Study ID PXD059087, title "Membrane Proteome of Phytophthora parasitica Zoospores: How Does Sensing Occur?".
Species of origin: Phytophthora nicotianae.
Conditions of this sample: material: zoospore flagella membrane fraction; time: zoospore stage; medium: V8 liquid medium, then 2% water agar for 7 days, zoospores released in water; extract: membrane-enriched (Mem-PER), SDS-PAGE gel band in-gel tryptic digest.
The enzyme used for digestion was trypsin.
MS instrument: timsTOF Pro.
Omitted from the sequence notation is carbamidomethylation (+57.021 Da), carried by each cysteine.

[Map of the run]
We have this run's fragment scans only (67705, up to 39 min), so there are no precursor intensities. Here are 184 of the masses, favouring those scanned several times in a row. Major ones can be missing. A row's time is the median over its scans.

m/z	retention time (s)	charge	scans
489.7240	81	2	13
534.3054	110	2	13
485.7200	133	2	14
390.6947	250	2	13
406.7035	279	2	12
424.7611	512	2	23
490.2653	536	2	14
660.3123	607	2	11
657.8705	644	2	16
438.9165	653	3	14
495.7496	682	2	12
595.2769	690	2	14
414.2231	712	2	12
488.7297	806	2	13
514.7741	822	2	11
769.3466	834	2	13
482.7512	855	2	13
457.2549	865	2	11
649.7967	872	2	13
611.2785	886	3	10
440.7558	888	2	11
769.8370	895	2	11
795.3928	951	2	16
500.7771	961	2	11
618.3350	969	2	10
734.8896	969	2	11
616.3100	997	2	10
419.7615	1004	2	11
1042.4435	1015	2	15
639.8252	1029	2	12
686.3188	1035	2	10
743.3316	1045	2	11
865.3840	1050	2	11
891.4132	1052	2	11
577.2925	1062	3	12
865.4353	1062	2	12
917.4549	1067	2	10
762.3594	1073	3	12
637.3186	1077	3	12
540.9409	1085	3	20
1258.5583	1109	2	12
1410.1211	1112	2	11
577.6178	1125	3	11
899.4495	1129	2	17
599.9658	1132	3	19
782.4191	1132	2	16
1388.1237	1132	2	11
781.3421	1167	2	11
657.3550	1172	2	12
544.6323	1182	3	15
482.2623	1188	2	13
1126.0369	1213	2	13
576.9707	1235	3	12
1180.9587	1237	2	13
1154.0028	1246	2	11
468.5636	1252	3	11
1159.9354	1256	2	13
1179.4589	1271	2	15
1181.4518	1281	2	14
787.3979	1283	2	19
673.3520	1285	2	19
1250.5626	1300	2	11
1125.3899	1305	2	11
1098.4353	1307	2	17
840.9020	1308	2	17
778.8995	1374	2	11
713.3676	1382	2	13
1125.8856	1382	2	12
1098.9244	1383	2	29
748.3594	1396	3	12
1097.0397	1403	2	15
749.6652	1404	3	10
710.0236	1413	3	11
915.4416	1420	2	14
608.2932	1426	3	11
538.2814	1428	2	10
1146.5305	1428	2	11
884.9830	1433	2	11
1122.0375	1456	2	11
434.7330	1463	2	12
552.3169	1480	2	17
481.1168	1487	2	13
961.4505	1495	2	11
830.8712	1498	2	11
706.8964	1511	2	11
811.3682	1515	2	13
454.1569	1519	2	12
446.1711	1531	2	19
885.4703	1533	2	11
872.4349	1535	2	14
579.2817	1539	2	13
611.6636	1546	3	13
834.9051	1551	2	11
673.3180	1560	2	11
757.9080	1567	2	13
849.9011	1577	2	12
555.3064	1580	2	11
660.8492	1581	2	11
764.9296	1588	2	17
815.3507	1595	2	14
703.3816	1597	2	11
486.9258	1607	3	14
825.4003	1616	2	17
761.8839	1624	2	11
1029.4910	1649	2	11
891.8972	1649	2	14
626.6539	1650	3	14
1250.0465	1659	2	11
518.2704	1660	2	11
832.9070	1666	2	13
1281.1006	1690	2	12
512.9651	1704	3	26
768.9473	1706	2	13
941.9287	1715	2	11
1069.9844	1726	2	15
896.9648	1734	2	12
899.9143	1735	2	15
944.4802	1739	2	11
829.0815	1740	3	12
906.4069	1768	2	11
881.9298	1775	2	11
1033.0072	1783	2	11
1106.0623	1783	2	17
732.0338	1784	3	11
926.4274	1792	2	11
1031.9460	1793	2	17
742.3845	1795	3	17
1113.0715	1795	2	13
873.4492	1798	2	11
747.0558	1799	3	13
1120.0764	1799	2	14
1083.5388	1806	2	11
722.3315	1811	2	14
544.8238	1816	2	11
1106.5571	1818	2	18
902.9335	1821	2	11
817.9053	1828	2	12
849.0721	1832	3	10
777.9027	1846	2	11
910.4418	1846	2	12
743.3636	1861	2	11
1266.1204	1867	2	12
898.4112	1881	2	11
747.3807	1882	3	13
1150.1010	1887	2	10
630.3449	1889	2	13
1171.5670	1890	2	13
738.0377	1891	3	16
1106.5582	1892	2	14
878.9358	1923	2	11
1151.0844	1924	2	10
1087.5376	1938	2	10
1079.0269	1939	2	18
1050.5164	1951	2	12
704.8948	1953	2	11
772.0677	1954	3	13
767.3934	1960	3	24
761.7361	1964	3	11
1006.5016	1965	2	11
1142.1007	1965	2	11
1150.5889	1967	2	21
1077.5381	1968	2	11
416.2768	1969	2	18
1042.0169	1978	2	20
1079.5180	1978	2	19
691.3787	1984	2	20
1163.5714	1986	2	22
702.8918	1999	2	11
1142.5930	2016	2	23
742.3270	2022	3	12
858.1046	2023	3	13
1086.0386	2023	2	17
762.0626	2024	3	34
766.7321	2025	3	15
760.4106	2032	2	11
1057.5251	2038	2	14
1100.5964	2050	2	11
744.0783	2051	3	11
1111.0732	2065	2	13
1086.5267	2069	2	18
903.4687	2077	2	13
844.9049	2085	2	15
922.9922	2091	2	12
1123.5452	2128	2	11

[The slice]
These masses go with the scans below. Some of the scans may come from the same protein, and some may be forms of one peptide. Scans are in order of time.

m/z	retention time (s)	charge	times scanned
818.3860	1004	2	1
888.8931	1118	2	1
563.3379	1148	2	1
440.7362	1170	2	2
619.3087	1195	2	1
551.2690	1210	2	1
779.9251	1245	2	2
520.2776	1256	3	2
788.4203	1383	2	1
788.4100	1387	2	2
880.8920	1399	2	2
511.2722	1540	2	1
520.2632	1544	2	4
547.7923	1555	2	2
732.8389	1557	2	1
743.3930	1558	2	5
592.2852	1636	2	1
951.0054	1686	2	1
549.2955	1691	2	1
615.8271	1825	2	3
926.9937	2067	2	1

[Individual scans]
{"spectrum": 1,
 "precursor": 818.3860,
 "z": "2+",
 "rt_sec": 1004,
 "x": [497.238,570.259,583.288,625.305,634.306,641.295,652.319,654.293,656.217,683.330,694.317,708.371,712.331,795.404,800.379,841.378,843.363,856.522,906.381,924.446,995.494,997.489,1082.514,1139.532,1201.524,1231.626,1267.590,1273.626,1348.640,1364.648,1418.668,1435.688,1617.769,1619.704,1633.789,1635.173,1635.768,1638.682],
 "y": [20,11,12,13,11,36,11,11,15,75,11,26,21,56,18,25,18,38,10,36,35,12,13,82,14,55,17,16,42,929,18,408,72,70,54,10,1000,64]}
Leading candidate: AEAPQGSAESADFVTR
How sure: very strong, 99%
Protein: 1,3-beta-glucan synthase (L914_12095, W2N3C9)
Peaks accounted for: 497.238 -> b5, 570.259 -> internal PQGSAE, 625.305 -> y12-H2O^2, 634.306 -> y12^2, 641.295 -> b7, 694.317 -> b8-H2O, 708.371 -> y6, 712.331 -> b8, 795.404 -> y7, 841.378 -> b9, 924.446 -> y8, 995.494 -> y9, 1082.514 -> y10, 1139.532 -> y11, 1267.590 -> y12, 1364.648 -> y13, 1418.668 -> y14-NH3, 1435.688 -> y14, 1635.768 -> precursor

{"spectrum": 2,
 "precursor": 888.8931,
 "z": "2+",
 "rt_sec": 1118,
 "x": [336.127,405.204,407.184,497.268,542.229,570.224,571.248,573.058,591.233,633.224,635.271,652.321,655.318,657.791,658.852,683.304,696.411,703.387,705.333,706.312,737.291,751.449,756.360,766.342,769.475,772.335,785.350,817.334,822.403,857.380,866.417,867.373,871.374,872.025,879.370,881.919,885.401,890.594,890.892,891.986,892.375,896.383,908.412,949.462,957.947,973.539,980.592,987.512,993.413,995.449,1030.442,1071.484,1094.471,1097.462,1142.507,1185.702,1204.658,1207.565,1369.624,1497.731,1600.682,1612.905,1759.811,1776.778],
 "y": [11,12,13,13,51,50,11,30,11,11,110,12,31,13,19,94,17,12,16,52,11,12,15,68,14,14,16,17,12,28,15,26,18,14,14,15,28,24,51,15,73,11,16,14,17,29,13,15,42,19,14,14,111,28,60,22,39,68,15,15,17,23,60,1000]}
Leading candidate: YADGYITTGEAPEDM[+15.9949]K
How sure: strong, 90%
Protein: Dipeptidase (L916_15874, W2ICT5)
Peaks accounted for: 542.229 -> a5, 570.224 -> b5, 635.271 -> y5, 683.304 -> b6, 706.312 -> y6, 766.342 -> b7-H2O, 817.334 -> y7-H2O, 885.401 -> b8, 892.375 -> y8, 993.413 -> y9, 1071.484 -> b10, 1094.471 -> y10, 1142.507 -> b11, 1207.565 -> y11, 1776.778 -> precursor

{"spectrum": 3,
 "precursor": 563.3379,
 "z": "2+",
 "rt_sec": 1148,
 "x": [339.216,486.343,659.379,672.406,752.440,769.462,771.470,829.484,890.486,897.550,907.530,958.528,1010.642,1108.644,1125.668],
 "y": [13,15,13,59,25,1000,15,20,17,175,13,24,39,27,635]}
Leading candidate: DLKPGEVLVR
How sure: very strong, 99%
Protein: alcohol dehydrogenase (L917_00526, W2M0F0)
Peaks accounted for: 486.343 -> y4, 672.406 -> y6, 752.440 -> y7-NH3, 769.462 -> y7, 897.550 -> y8, 1010.642 -> y9, 1125.668 -> precursor

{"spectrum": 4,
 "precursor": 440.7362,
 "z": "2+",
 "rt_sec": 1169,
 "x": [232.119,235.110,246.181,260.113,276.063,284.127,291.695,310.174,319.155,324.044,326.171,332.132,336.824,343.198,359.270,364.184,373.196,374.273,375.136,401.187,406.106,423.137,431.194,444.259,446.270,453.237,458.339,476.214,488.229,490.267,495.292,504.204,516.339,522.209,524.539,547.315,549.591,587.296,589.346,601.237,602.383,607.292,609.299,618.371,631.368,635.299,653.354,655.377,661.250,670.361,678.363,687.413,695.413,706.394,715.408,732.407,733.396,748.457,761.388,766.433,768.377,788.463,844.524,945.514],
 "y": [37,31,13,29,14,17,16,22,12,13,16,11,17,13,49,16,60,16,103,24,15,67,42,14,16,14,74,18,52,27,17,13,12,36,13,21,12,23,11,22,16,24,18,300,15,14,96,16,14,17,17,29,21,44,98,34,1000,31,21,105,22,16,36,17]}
Leading candidate: FDCVLVK
How sure: very strong, 99%
Protein: 1,3-beta-glucan synthase (L914_12095, W2N3C9)
Peaks accounted for: 235.110 -> a2, 246.181 -> y2, 359.270 -> y3, 373.196 -> internal CVL, 375.136 -> internal DCV, 423.137 -> b3, 458.339 -> y4, 504.204 -> b4-H2O, 522.209 -> b4, 618.371 -> y5, 635.299 -> b5, 733.396 -> y6

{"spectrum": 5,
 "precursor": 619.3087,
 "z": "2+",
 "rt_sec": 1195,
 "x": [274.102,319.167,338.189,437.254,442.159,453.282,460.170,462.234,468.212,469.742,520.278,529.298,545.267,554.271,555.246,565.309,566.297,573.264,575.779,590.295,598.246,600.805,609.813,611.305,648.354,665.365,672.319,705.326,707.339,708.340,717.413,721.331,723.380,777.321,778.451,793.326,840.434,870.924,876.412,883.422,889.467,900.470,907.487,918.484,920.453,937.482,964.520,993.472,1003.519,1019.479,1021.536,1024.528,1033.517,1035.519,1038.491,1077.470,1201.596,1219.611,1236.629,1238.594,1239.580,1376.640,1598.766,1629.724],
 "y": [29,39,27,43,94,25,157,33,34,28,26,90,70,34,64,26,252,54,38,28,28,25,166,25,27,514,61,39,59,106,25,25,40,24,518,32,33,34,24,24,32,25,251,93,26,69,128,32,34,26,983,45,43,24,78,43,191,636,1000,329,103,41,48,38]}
Leading candidate: SEGGEIVEVYR
How sure: very strong, 99%
Protein: 1,3-beta-glucan synthase (L914_12095, W2N3C9)
Peaks accounted for: 274.102 -> b3, 338.189 -> y2, 437.254 -> y3, 442.159 -> b5-H2O, 460.170 -> b5, 555.246 -> b6-H2O, 566.297 -> y4, 665.365 -> y5, 672.319 -> b7, 778.451 -> y6, 907.487 -> y7, 964.520 -> y8, 1003.519 -> y9-H2O, 1021.536 -> y9

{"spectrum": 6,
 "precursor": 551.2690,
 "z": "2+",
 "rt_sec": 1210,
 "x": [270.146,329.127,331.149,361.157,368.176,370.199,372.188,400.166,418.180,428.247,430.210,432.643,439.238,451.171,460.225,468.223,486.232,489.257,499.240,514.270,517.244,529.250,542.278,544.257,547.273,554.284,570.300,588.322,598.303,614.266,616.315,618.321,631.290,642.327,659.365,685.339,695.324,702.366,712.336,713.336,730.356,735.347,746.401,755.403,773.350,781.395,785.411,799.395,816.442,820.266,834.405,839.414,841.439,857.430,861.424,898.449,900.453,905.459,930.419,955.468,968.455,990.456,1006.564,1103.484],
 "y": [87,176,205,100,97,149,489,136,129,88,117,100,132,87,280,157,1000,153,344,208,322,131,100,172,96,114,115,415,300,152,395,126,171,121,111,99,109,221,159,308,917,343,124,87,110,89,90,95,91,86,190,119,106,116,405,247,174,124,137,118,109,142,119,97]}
Leading candidate: none found

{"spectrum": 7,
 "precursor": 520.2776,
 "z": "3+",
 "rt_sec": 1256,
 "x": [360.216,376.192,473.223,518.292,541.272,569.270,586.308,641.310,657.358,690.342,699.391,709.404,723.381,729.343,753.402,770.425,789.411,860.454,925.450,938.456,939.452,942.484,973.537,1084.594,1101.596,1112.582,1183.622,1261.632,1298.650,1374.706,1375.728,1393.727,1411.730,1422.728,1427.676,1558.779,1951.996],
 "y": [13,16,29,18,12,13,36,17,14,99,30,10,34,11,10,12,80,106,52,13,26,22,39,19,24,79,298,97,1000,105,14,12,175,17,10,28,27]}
Leading candidate: LALCQIAVGDDKQK
How sure: strong, 90%
Protein: CN hydrolase domain-containing protein (L914_06391, W2LH95)
Peaks accounted for: 473.223 -> internal ALCQ, 518.292 -> y4, 569.270 -> b5-NH3, 586.308 -> b5, 690.342 -> y6, 699.391 -> b6, 723.381 -> y13^2, 753.402 -> b7-NH3, 770.425 -> b7, 789.411 -> y7, 860.454 -> y8, 973.537 -> y9, 1101.596 -> y10, 1261.632 -> y11, 1374.706 -> y12
Probably mixed in: FIDAGIPVRDDNAR/3 at m/z 520.27, with 376.192 -> b3, 942.484 -> y8, 1112.582 -> y10, 1183.622 -> y11, 1298.650 -> y12, 1411.730 -> y13

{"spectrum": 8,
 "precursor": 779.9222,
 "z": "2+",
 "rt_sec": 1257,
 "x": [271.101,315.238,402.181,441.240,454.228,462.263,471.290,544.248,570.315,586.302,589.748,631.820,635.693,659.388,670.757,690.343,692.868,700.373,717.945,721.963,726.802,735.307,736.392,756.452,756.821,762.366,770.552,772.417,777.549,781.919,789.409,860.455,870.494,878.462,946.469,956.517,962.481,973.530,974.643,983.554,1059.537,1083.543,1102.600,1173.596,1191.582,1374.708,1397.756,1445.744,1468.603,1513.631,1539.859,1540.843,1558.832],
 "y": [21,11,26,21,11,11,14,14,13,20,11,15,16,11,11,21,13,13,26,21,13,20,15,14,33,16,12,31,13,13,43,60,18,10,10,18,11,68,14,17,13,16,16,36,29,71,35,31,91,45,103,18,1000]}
The same neutral mass as scan 7, in a different charge state and at about the same time. Recurring here: scan 7's b5, y6, y7, y8, y9 and y12.
Leading candidate: LALCQIAVGDDKQK
How sure: strong, 90%
Protein: CN hydrolase domain-containing protein (L914_06391, W2LH95)
Peaks accounted for: 586.302 -> b5, 690.343 -> y6, 789.409 -> y7, 860.455 -> y8, 973.530 -> y9, 1374.708 -> y12, 1445.744 -> y13, 1558.832 -> precursor

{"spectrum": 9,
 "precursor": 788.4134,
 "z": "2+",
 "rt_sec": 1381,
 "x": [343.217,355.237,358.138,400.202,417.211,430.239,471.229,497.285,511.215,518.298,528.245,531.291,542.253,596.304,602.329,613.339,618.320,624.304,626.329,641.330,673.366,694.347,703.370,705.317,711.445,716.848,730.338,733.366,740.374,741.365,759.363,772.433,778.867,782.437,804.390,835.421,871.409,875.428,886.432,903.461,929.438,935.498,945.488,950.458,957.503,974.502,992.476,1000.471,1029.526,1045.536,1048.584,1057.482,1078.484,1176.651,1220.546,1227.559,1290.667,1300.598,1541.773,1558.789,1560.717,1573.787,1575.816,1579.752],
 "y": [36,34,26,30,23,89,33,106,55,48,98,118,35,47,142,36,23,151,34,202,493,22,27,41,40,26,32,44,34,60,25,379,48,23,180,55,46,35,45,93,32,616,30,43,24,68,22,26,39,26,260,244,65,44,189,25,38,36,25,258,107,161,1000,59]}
Leading candidate: AVDNQLYVAATSPAR
How sure: very strong, 99%
Protein: CN hydrolase domain-containing protein (L914_06391, W2LH95)
Peaks accounted for: 358.138 -> internal DNQ, 430.239 -> y4, 511.215 -> b5-NH3, 528.245 -> b5, 531.291 -> y5, 602.329 -> y6, 624.304 -> b6-NH3, 641.330 -> b6, 673.366 -> y7, 694.347 -> y13-H2O^2, 703.370 -> y13^2, 772.433 -> y8, 804.390 -> b7, 886.432 -> b8-NH3, 903.461 -> b8, 935.498 -> y9, 974.502 -> b9, 1045.536 -> b10, 1048.584 -> y10, 1176.651 -> y11, 1290.667 -> y12, 1575.816 -> precursor

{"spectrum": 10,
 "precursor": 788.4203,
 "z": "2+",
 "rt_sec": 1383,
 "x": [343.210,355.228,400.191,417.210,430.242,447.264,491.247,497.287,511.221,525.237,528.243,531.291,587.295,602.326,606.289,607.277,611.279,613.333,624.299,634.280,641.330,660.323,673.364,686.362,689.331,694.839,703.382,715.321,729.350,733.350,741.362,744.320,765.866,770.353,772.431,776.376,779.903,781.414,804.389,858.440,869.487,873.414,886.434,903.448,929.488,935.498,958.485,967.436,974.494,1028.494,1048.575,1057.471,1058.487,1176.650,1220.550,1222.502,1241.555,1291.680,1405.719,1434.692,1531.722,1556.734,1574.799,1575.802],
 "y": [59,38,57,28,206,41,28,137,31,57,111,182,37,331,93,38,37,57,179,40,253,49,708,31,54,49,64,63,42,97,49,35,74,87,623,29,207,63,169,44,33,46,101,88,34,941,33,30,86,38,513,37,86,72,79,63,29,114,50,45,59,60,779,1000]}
The same precursor as scan 9 and at about the same time. Shared peaks include that scan's y4, y5, y6, y7, y8, y9, y10 and y11.
Leading candidate: AVDNQLYVAATSPAR
How sure: strong, 90%
Protein: CN hydrolase domain-containing protein (L914_06391, W2LH95)
Peaks accounted for: 343.210 -> y3, 430.242 -> y4, 447.264 -> internal LYVA, 511.221 -> b5-NH3, 528.243 -> b5, 531.291 -> y5, 602.326 -> y6, 613.333 -> a6, 624.299 -> b6-NH3, 641.330 -> b6, 673.364 -> y7, 694.839 -> y13-NH3^2, 772.431 -> y8, 779.903 -> precursor-NH3^2, 804.389 -> b7, 886.434 -> b8-NH3, 903.448 -> b8, 935.498 -> y9, 974.494 -> b9, 1028.494 -> b10-NH3, 1048.575 -> y10, 1176.650 -> y11, 1405.719 -> y13

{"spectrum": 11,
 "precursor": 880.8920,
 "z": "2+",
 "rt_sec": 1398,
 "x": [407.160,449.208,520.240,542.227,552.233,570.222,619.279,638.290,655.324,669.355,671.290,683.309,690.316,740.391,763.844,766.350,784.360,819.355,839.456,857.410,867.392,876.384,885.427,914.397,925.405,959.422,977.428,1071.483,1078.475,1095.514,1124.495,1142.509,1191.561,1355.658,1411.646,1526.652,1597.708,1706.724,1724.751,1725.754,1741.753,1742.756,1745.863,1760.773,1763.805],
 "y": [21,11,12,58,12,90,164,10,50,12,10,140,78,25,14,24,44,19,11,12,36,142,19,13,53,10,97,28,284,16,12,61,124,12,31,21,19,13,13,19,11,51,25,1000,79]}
Against scan 2, the neutral mass is about 16.00 Da lighter. Shared peaks include scan 2's b5, b6, b10 and b11. Shifted by that mass: that scan's y5 to 619.279, y6 to 690.316, y8 to 876.384, y9 to 977.428, y10 to 1078.475.
Leading candidate: YADGYITTGEAPEDMK
How sure: very strong, 99%
Protein: Dipeptidase (L916_15874, W2ICT5)
Peaks accounted for: 407.160 -> b4, 449.208 -> internal DGYI, 542.227 -> a5, 570.222 -> b5, 619.279 -> y5, 683.309 -> b6, 690.316 -> y6, 763.844 -> y14^2, 766.350 -> b7-H2O, 784.360 -> b7, 819.355 -> y7, 867.392 -> b8-H2O, 876.384 -> y8, 959.422 -> y9-H2O, 977.428 -> y9, 1071.483 -> b10, 1078.475 -> y10, 1124.495 -> b11-H2O, 1142.509 -> b11, 1191.561 -> y11, 1411.646 -> y13, 1526.652 -> y14, 1597.708 -> y15, 1760.773 -> precursor

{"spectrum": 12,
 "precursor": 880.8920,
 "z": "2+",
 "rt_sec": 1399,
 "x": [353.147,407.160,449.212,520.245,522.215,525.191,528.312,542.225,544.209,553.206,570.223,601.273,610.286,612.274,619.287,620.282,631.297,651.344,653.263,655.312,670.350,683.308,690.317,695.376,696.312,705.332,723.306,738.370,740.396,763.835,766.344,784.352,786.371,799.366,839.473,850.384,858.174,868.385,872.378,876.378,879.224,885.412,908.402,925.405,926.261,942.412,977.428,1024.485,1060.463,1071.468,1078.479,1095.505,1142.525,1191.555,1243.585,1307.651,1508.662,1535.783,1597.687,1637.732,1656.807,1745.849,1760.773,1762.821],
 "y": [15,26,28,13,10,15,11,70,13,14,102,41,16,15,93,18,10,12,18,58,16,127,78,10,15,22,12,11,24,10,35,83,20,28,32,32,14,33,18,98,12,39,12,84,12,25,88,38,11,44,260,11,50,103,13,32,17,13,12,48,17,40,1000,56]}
The same precursor as scan 11 and at about the same time. Shared peaks include scan 11's y5, y6, y8, y9, y10, y11, y14^2 and y15.
Leading candidate: YADGYITTGEAPEDMK
How sure: very strong, 99%
Protein: Dipeptidase (L916_15874, W2ICT5)
Peaks accounted for: 407.160 -> b4, 522.215 -> y4, 542.225 -> a5, 570.223 -> b5, 601.273 -> y5-H2O, 619.287 -> y5, 655.312 -> a6, 683.308 -> b6, 690.317 -> y6, 763.835 -> y14^2, 766.344 -> b7-H2O, 784.352 -> b7, 799.366 -> y15^2, 872.378 -> precursor-NH3^2, 876.378 -> y8, 885.412 -> b8, 942.412 -> b9, 977.428 -> y9, 1060.463 -> y10-H2O, 1071.468 -> b10, 1078.479 -> y10, 1191.555 -> y11, 1508.662 -> y14-H2O, 1597.687 -> y15, 1760.773 -> precursor

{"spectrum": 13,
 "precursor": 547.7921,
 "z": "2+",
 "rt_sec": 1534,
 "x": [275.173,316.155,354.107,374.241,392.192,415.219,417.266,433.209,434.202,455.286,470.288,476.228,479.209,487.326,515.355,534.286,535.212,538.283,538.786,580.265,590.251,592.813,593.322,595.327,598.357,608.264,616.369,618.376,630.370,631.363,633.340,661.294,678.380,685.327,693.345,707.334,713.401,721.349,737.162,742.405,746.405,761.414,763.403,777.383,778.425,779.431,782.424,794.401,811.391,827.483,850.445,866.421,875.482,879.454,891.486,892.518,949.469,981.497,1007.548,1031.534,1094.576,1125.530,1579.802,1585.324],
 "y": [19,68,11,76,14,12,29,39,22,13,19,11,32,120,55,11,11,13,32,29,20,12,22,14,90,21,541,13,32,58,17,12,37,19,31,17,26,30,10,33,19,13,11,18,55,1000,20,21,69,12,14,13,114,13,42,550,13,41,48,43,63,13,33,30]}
Leading candidate: SDLYELVQK
How sure: very strong, 99%
Protein: CN hydrolase domain-containing protein (L914_06391, W2LH95)
Peaks accounted for: 275.173 -> y2, 316.155 -> b3, 374.241 -> y3, 479.209 -> b4, 487.326 -> y4, 538.786 -> precursor-H2O^2, 580.265 -> a5, 590.251 -> b5-H2O, 598.357 -> y5-H2O, 608.264 -> b5, 616.369 -> y5, 693.345 -> a6, 721.349 -> b6, 761.414 -> y6-H2O, 779.431 -> y6, 875.482 -> y7-NH3, 892.518 -> y7, 1007.548 -> y8, 1094.576 -> precursor

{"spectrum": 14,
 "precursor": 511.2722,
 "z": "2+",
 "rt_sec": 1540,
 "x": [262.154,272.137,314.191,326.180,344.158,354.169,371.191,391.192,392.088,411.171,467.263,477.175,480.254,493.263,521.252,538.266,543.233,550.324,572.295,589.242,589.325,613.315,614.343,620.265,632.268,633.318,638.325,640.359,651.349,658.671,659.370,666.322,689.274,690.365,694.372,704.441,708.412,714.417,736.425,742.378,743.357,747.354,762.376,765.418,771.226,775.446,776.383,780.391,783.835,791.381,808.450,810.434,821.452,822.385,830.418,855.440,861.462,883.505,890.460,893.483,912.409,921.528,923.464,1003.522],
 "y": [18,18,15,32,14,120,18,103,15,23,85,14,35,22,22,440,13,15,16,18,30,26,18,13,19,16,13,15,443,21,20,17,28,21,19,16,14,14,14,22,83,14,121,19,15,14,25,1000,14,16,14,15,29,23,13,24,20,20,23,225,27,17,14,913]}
Leading candidate: QLELFESR
How sure: very strong, 99%
Protein: Dipeptidase (L916_15874, W2ICT5)
Peaks accounted for: 262.154 -> y2, 326.180 -> y5^2, 354.169 -> b3-NH3, 371.191 -> b3, 391.192 -> y3, 538.266 -> y4, 651.349 -> y5, 742.378 -> b6-H2O, 743.357 -> b6-NH3, 762.376 -> y6-H2O, 780.391 -> y6, 893.483 -> y7

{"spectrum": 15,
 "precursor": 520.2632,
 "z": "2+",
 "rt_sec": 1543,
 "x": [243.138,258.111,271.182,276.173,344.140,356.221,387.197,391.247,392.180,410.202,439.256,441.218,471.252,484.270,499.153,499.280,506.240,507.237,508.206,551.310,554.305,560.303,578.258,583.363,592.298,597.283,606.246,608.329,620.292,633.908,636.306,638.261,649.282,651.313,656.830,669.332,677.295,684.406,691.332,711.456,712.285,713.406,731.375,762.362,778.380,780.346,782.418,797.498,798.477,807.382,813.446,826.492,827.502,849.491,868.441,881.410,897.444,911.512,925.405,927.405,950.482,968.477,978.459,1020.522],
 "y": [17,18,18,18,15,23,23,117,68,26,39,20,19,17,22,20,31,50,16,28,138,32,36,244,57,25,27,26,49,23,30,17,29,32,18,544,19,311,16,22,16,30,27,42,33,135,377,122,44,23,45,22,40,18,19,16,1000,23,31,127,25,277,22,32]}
Leading candidate: AADIDYLMK
How sure: very strong, 99%
Protein: 1,3-beta-glucan synthase (L914_12095, W2N3C9)
Peaks accounted for: 258.111 -> b3, 391.247 -> y3, 554.305 -> y4, 649.282 -> b6, 651.313 -> y5-H2O, 669.332 -> y5, 762.362 -> b7, 782.418 -> y6, 897.444 -> y7, 950.482 -> y8-H2O, 968.477 -> y8

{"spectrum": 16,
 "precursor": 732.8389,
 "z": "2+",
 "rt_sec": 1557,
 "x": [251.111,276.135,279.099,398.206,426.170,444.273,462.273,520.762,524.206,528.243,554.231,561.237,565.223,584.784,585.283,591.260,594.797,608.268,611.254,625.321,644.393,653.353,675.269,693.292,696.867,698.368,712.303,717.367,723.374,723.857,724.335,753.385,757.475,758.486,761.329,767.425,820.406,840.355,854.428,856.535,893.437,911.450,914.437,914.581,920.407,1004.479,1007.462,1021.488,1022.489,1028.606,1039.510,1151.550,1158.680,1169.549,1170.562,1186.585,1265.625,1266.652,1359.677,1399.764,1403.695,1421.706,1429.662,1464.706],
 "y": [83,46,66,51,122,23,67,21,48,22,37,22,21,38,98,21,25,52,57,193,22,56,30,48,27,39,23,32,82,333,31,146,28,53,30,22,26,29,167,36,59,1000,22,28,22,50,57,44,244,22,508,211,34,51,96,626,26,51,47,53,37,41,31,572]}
Leading candidate: DYFQGTQYDLSK
How sure: very strong, 99%
Protein: Dipeptidase (L916_15874, W2ICT5)
Peaks accounted for: 276.135 -> internal FQ, 279.099 -> b2, 426.170 -> b3, 554.231 -> b4, 584.784 -> y10-H2O^2, 585.283 -> y10-NH3^2, 611.254 -> b5, 625.321 -> y5, 712.303 -> b6, 724.335 -> precursor-NH3^2, 753.385 -> y6, 840.355 -> b7, 854.428 -> y7, 893.437 -> y8-H2O, 911.450 -> y8, 1021.488 -> y9-H2O, 1022.489 -> y9-NH3, 1039.510 -> y9, 1169.549 -> y10-NH3, 1186.585 -> y10

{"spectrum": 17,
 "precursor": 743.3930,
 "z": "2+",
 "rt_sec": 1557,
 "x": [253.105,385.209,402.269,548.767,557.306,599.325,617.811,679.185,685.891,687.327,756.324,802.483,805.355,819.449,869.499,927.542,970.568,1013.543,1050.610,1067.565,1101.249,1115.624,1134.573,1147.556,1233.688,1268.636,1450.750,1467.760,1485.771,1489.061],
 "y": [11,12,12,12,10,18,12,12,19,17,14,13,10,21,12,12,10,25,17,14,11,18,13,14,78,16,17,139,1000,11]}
Leading candidate: DHPSTFALSQLAAK
How sure: strong, 90%
Protein: CN hydrolase domain-containing protein (L914_06391, W2LH95)
Peaks accounted for: 402.269 -> y4, 756.324 -> b7, 1233.688 -> y12, 1268.636 -> b12, 1485.771 -> precursor

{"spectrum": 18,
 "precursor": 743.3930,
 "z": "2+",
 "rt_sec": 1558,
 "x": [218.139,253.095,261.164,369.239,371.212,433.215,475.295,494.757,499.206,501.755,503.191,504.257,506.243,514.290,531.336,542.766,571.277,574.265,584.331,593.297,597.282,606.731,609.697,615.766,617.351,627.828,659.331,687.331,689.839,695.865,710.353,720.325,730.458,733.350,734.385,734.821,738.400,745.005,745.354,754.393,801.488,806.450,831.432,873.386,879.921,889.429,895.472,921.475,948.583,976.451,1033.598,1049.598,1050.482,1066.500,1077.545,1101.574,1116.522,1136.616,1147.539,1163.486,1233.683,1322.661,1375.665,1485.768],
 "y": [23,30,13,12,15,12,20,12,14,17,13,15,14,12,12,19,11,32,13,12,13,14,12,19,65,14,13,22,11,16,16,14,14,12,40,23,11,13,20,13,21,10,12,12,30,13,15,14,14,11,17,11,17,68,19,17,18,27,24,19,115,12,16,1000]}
Leading candidate: DHPSTFALSQLAAK
How sure: very strong, 99%
Protein: CN hydrolase domain-containing protein (L914_06391, W2LH95)
Peaks accounted for: 253.095 -> b2, 542.766 -> b10^2, 617.351 -> y6, 730.458 -> y7, 734.385 -> precursor-H2O^2, 801.488 -> y8, 1049.598 -> y10, 1066.500 -> b10-H2O, 1136.616 -> y11, 1233.683 -> y12, 1322.661 -> b13-NH3, 1485.768 -> precursor

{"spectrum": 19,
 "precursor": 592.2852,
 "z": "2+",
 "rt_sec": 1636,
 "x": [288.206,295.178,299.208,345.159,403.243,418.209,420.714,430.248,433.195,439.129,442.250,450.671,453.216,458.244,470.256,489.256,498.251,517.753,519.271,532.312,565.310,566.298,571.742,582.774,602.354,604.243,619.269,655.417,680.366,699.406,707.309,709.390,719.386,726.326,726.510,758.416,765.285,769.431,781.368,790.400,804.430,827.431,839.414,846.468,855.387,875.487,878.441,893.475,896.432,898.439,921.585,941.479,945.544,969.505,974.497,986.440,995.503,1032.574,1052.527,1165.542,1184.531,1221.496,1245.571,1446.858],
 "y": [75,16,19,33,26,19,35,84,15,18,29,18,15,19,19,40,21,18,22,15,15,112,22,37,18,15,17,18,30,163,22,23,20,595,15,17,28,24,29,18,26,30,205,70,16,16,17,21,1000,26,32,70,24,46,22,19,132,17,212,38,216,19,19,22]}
Leading candidate: MGVGICYDIR
How sure: very strong, 99%
Protein: CN hydrolase domain-containing protein (L914_06391, W2LH95)
Peaks accounted for: 288.206 -> y2, 345.159 -> b4, 430.248 -> a5, 439.129 -> internal CYD, 458.244 -> b5, 489.256 -> y8-H2O^2, 498.251 -> y8^2, 517.753 -> y9-H2O^2, 566.298 -> y4, 726.326 -> y5, 839.414 -> y6, 896.432 -> y7, 995.503 -> y8, 1052.527 -> y9

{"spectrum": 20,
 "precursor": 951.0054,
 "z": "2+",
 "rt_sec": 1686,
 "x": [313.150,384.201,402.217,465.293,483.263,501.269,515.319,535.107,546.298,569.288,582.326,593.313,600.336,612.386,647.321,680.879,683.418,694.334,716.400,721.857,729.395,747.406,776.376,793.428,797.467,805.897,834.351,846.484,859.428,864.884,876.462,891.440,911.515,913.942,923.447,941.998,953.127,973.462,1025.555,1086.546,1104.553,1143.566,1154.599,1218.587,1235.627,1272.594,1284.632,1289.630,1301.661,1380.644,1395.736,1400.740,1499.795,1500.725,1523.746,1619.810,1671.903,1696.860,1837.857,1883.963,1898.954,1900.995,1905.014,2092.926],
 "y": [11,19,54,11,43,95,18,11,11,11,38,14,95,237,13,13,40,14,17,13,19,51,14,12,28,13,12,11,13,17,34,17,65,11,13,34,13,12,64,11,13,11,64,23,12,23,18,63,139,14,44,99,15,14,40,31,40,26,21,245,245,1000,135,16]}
Leading candidate: TQTAVVFENNNAPLQVR
How sure: very strong, 99%
Protein: alcohol dehydrogenase (L917_00526, W2M0F0)
Peaks accounted for: 313.150 -> b3-H2O, 483.263 -> b5-H2O, 501.269 -> b5, 569.288 -> y10-NH3^2, 582.326 -> b6-H2O, 600.336 -> b6, 612.386 -> y5, 683.418 -> y6, 729.395 -> b7-H2O, 747.406 -> b7, 797.467 -> y7, 859.428 -> b8-NH3, 876.462 -> b8, 911.515 -> y8, 941.998 -> precursor-H2O^2, 973.462 -> b9-NH3, 1025.555 -> y9, 1086.546 -> b10-H2O, 1104.553 -> b10, 1154.599 -> y10, 1218.587 -> b11, 1272.594 -> b12-NH3, 1284.632 -> y11-NH3, 1289.630 -> b12, 1301.661 -> y11, 1400.740 -> y12, 1499.795 -> y13, 1671.903 -> y15, 1900.995 -> precursor

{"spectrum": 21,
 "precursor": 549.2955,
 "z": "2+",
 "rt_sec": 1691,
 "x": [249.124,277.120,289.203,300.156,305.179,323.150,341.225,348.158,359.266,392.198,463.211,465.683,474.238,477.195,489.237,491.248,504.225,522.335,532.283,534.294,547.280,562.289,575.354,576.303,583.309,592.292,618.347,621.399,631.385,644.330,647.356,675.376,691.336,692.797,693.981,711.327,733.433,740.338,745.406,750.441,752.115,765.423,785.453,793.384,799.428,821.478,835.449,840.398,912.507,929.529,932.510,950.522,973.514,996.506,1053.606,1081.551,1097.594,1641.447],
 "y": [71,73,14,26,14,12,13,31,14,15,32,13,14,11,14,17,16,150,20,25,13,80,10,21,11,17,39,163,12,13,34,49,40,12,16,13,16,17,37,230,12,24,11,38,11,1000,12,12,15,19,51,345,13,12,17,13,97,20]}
Leading candidate: FEAEVYVLK
How sure: very strong, 99%
Protein: Elongation factor Tu (L914_08903, W2GTJ3)
Peaks accounted for: 249.124 -> a2, 277.120 -> b2, 300.156 -> internal AEV, 348.158 -> b3, 359.266 -> y3, 477.195 -> b4, 491.248 -> internal EVYV, 522.335 -> y4, 621.399 -> y5, 750.441 -> y6, 821.478 -> y7, 932.510 -> y8-H2O, 950.522 -> y8, 1097.594 -> precursor

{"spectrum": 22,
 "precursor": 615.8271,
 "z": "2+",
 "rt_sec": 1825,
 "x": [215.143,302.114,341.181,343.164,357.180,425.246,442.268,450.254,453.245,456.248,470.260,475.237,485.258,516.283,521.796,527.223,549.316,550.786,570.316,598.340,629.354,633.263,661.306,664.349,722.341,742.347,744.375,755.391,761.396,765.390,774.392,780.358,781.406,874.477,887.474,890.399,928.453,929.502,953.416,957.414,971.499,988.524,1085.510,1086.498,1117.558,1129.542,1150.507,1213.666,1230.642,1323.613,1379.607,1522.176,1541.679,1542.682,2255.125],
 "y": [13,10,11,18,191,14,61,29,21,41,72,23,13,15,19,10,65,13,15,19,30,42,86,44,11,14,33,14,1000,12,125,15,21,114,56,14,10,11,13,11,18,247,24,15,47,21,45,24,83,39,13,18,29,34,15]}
Leading candidate: LENLPDVFQR
How sure: very strong, 99%
Protein: alcohol dehydrogenase (L917_00526, W2M0F0)
Peaks accounted for: 215.143 -> a2, 357.180 -> b3, 442.268 -> a4, 450.254 -> y3, 470.260 -> b4, 549.316 -> y4, 664.349 -> y5, 744.375 -> y6-NH3, 761.396 -> y6, 781.406 -> b7, 874.477 -> y7, 971.499 -> y8-NH3, 988.524 -> y8, 1117.558 -> y9
Probably mixed in: NDLLLWNGER/2 at m/z 615.32, with 343.164 -> b3, 456.248 -> b4, 661.306 -> y5, 774.392 -> y6, 887.474 -> y7

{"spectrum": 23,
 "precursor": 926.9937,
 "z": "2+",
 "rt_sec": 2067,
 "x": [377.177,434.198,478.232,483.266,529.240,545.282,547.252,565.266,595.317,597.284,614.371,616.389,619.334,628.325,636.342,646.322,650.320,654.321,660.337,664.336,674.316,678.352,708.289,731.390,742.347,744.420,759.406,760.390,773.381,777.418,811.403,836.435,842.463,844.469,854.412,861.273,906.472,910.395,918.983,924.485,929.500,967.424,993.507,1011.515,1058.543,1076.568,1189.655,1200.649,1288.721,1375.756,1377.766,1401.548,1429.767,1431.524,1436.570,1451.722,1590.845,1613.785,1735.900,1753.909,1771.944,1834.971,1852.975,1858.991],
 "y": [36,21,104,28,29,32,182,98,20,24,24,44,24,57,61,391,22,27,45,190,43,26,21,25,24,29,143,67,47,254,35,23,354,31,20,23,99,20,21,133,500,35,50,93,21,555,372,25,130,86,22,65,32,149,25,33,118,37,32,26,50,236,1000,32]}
Leading candidate: VYNTSVIFSPEGEILGK
How sure: very strong, 99%
Protein: CN hydrolase domain-containing protein (L914_06391, W2LH95)
Peaks accounted for: 478.232 -> b4, 547.252 -> b5-H2O, 565.266 -> b5, 636.342 -> y12-NH3^2, 646.322 -> b6-H2O, 664.336 -> b6, 759.406 -> b7-H2O, 760.390 -> b7-NH3, 777.418 -> b7, 842.463 -> y8, 906.472 -> b8-H2O, 924.485 -> b8, 929.500 -> y9, 993.507 -> b9-H2O, 1011.515 -> b9, 1058.543 -> y10-H2O, 1076.568 -> y10, 1189.655 -> y11, 1288.721 -> y12, 1375.756 -> y13, 1590.845 -> y15, 1735.900 -> y16-H2O, 1753.909 -> y16, 1852.975 -> precursor

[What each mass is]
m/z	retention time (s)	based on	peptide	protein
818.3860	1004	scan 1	AEAPQGSAESADFVTR	1,3-beta-glucan synthase (W2N3C9)
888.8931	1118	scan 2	YADGYITTGEAPEDM[+15.9949]K	Dipeptidase (W2ICT5)
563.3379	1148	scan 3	DLKPGEVLVR	alcohol dehydrogenase (W2M0F0)
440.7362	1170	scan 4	FDCVLVK	1,3-beta-glucan synthase (W2N3C9)
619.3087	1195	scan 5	SEGGEIVEVYR	1,3-beta-glucan synthase (W2N3C9)
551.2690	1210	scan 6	no label	-
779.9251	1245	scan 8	LALCQIAVGDDKQK	CN hydrolase domain-containing protein (W2LH95)
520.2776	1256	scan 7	LALCQIAVGDDKQK	CN hydrolase domain-containing protein (W2LH95)
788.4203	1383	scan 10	AVDNQLYVAATSPAR	CN hydrolase domain-containing protein (W2LH95)
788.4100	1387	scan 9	AVDNQLYVAATSPAR	CN hydrolase domain-containing protein (W2LH95)
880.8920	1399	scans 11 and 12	YADGYITTGEAPEDMK	Dipeptidase (W2ICT5)
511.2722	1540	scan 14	QLELFESR	Dipeptidase (W2ICT5)
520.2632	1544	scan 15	AADIDYLMK	1,3-beta-glucan synthase (W2N3C9)
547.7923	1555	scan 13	SDLYELVQK	CN hydrolase domain-containing protein (W2LH95)
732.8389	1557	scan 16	DYFQGTQYDLSK	Dipeptidase (W2ICT5)
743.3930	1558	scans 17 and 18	DHPSTFALSQLAAK	CN hydrolase domain-containing protein (W2LH95)
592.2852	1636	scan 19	MGVGICYDIR	CN hydrolase domain-containing protein (W2LH95)
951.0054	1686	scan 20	TQTAVVFENNNAPLQVR	alcohol dehydrogenase (W2M0F0)
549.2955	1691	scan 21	FEAEVYVLK	Elongation factor Tu (W2GTJ3)
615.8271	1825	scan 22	LENLPDVFQR	alcohol dehydrogenase (W2M0F0)
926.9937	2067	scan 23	VYNTSVIFSPEGEILGK	CN hydrolase domain-containing protein (W2LH95)

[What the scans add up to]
- Scans 1, 4, 5 and 15: 4 peptides of 1,3-beta-glucan synthase (L914_12095, W2N3C9). These scans cover residues 78-93, 1050-1058 and 1083-1100 of its 2447 residues.
- Scans 2, 11, 12, 14 and 16: 3 peptides of Dipeptidase (L916_15874, W2ICT5). These scans cover residues 348-359, 536-551 and 584-591 of its 651 residues.
- Scans 3, 20 and 22: 3 peptides of alcohol dehydrogenase (L917_00526, W2M0F0). These scans cover residues 66-82, 92-101 and 388-397 of its 412 residues.
- Scans 7, 8, 9, 10, 13, 17, 18, 19 and 23: 6 peptides of CN hydrolase domain-containing protein (L914_06391, W2LH95). These scans cover residues 44-57, 110-123, 142-158, 197-206, 245-259 and 315-323 of its 323 residues.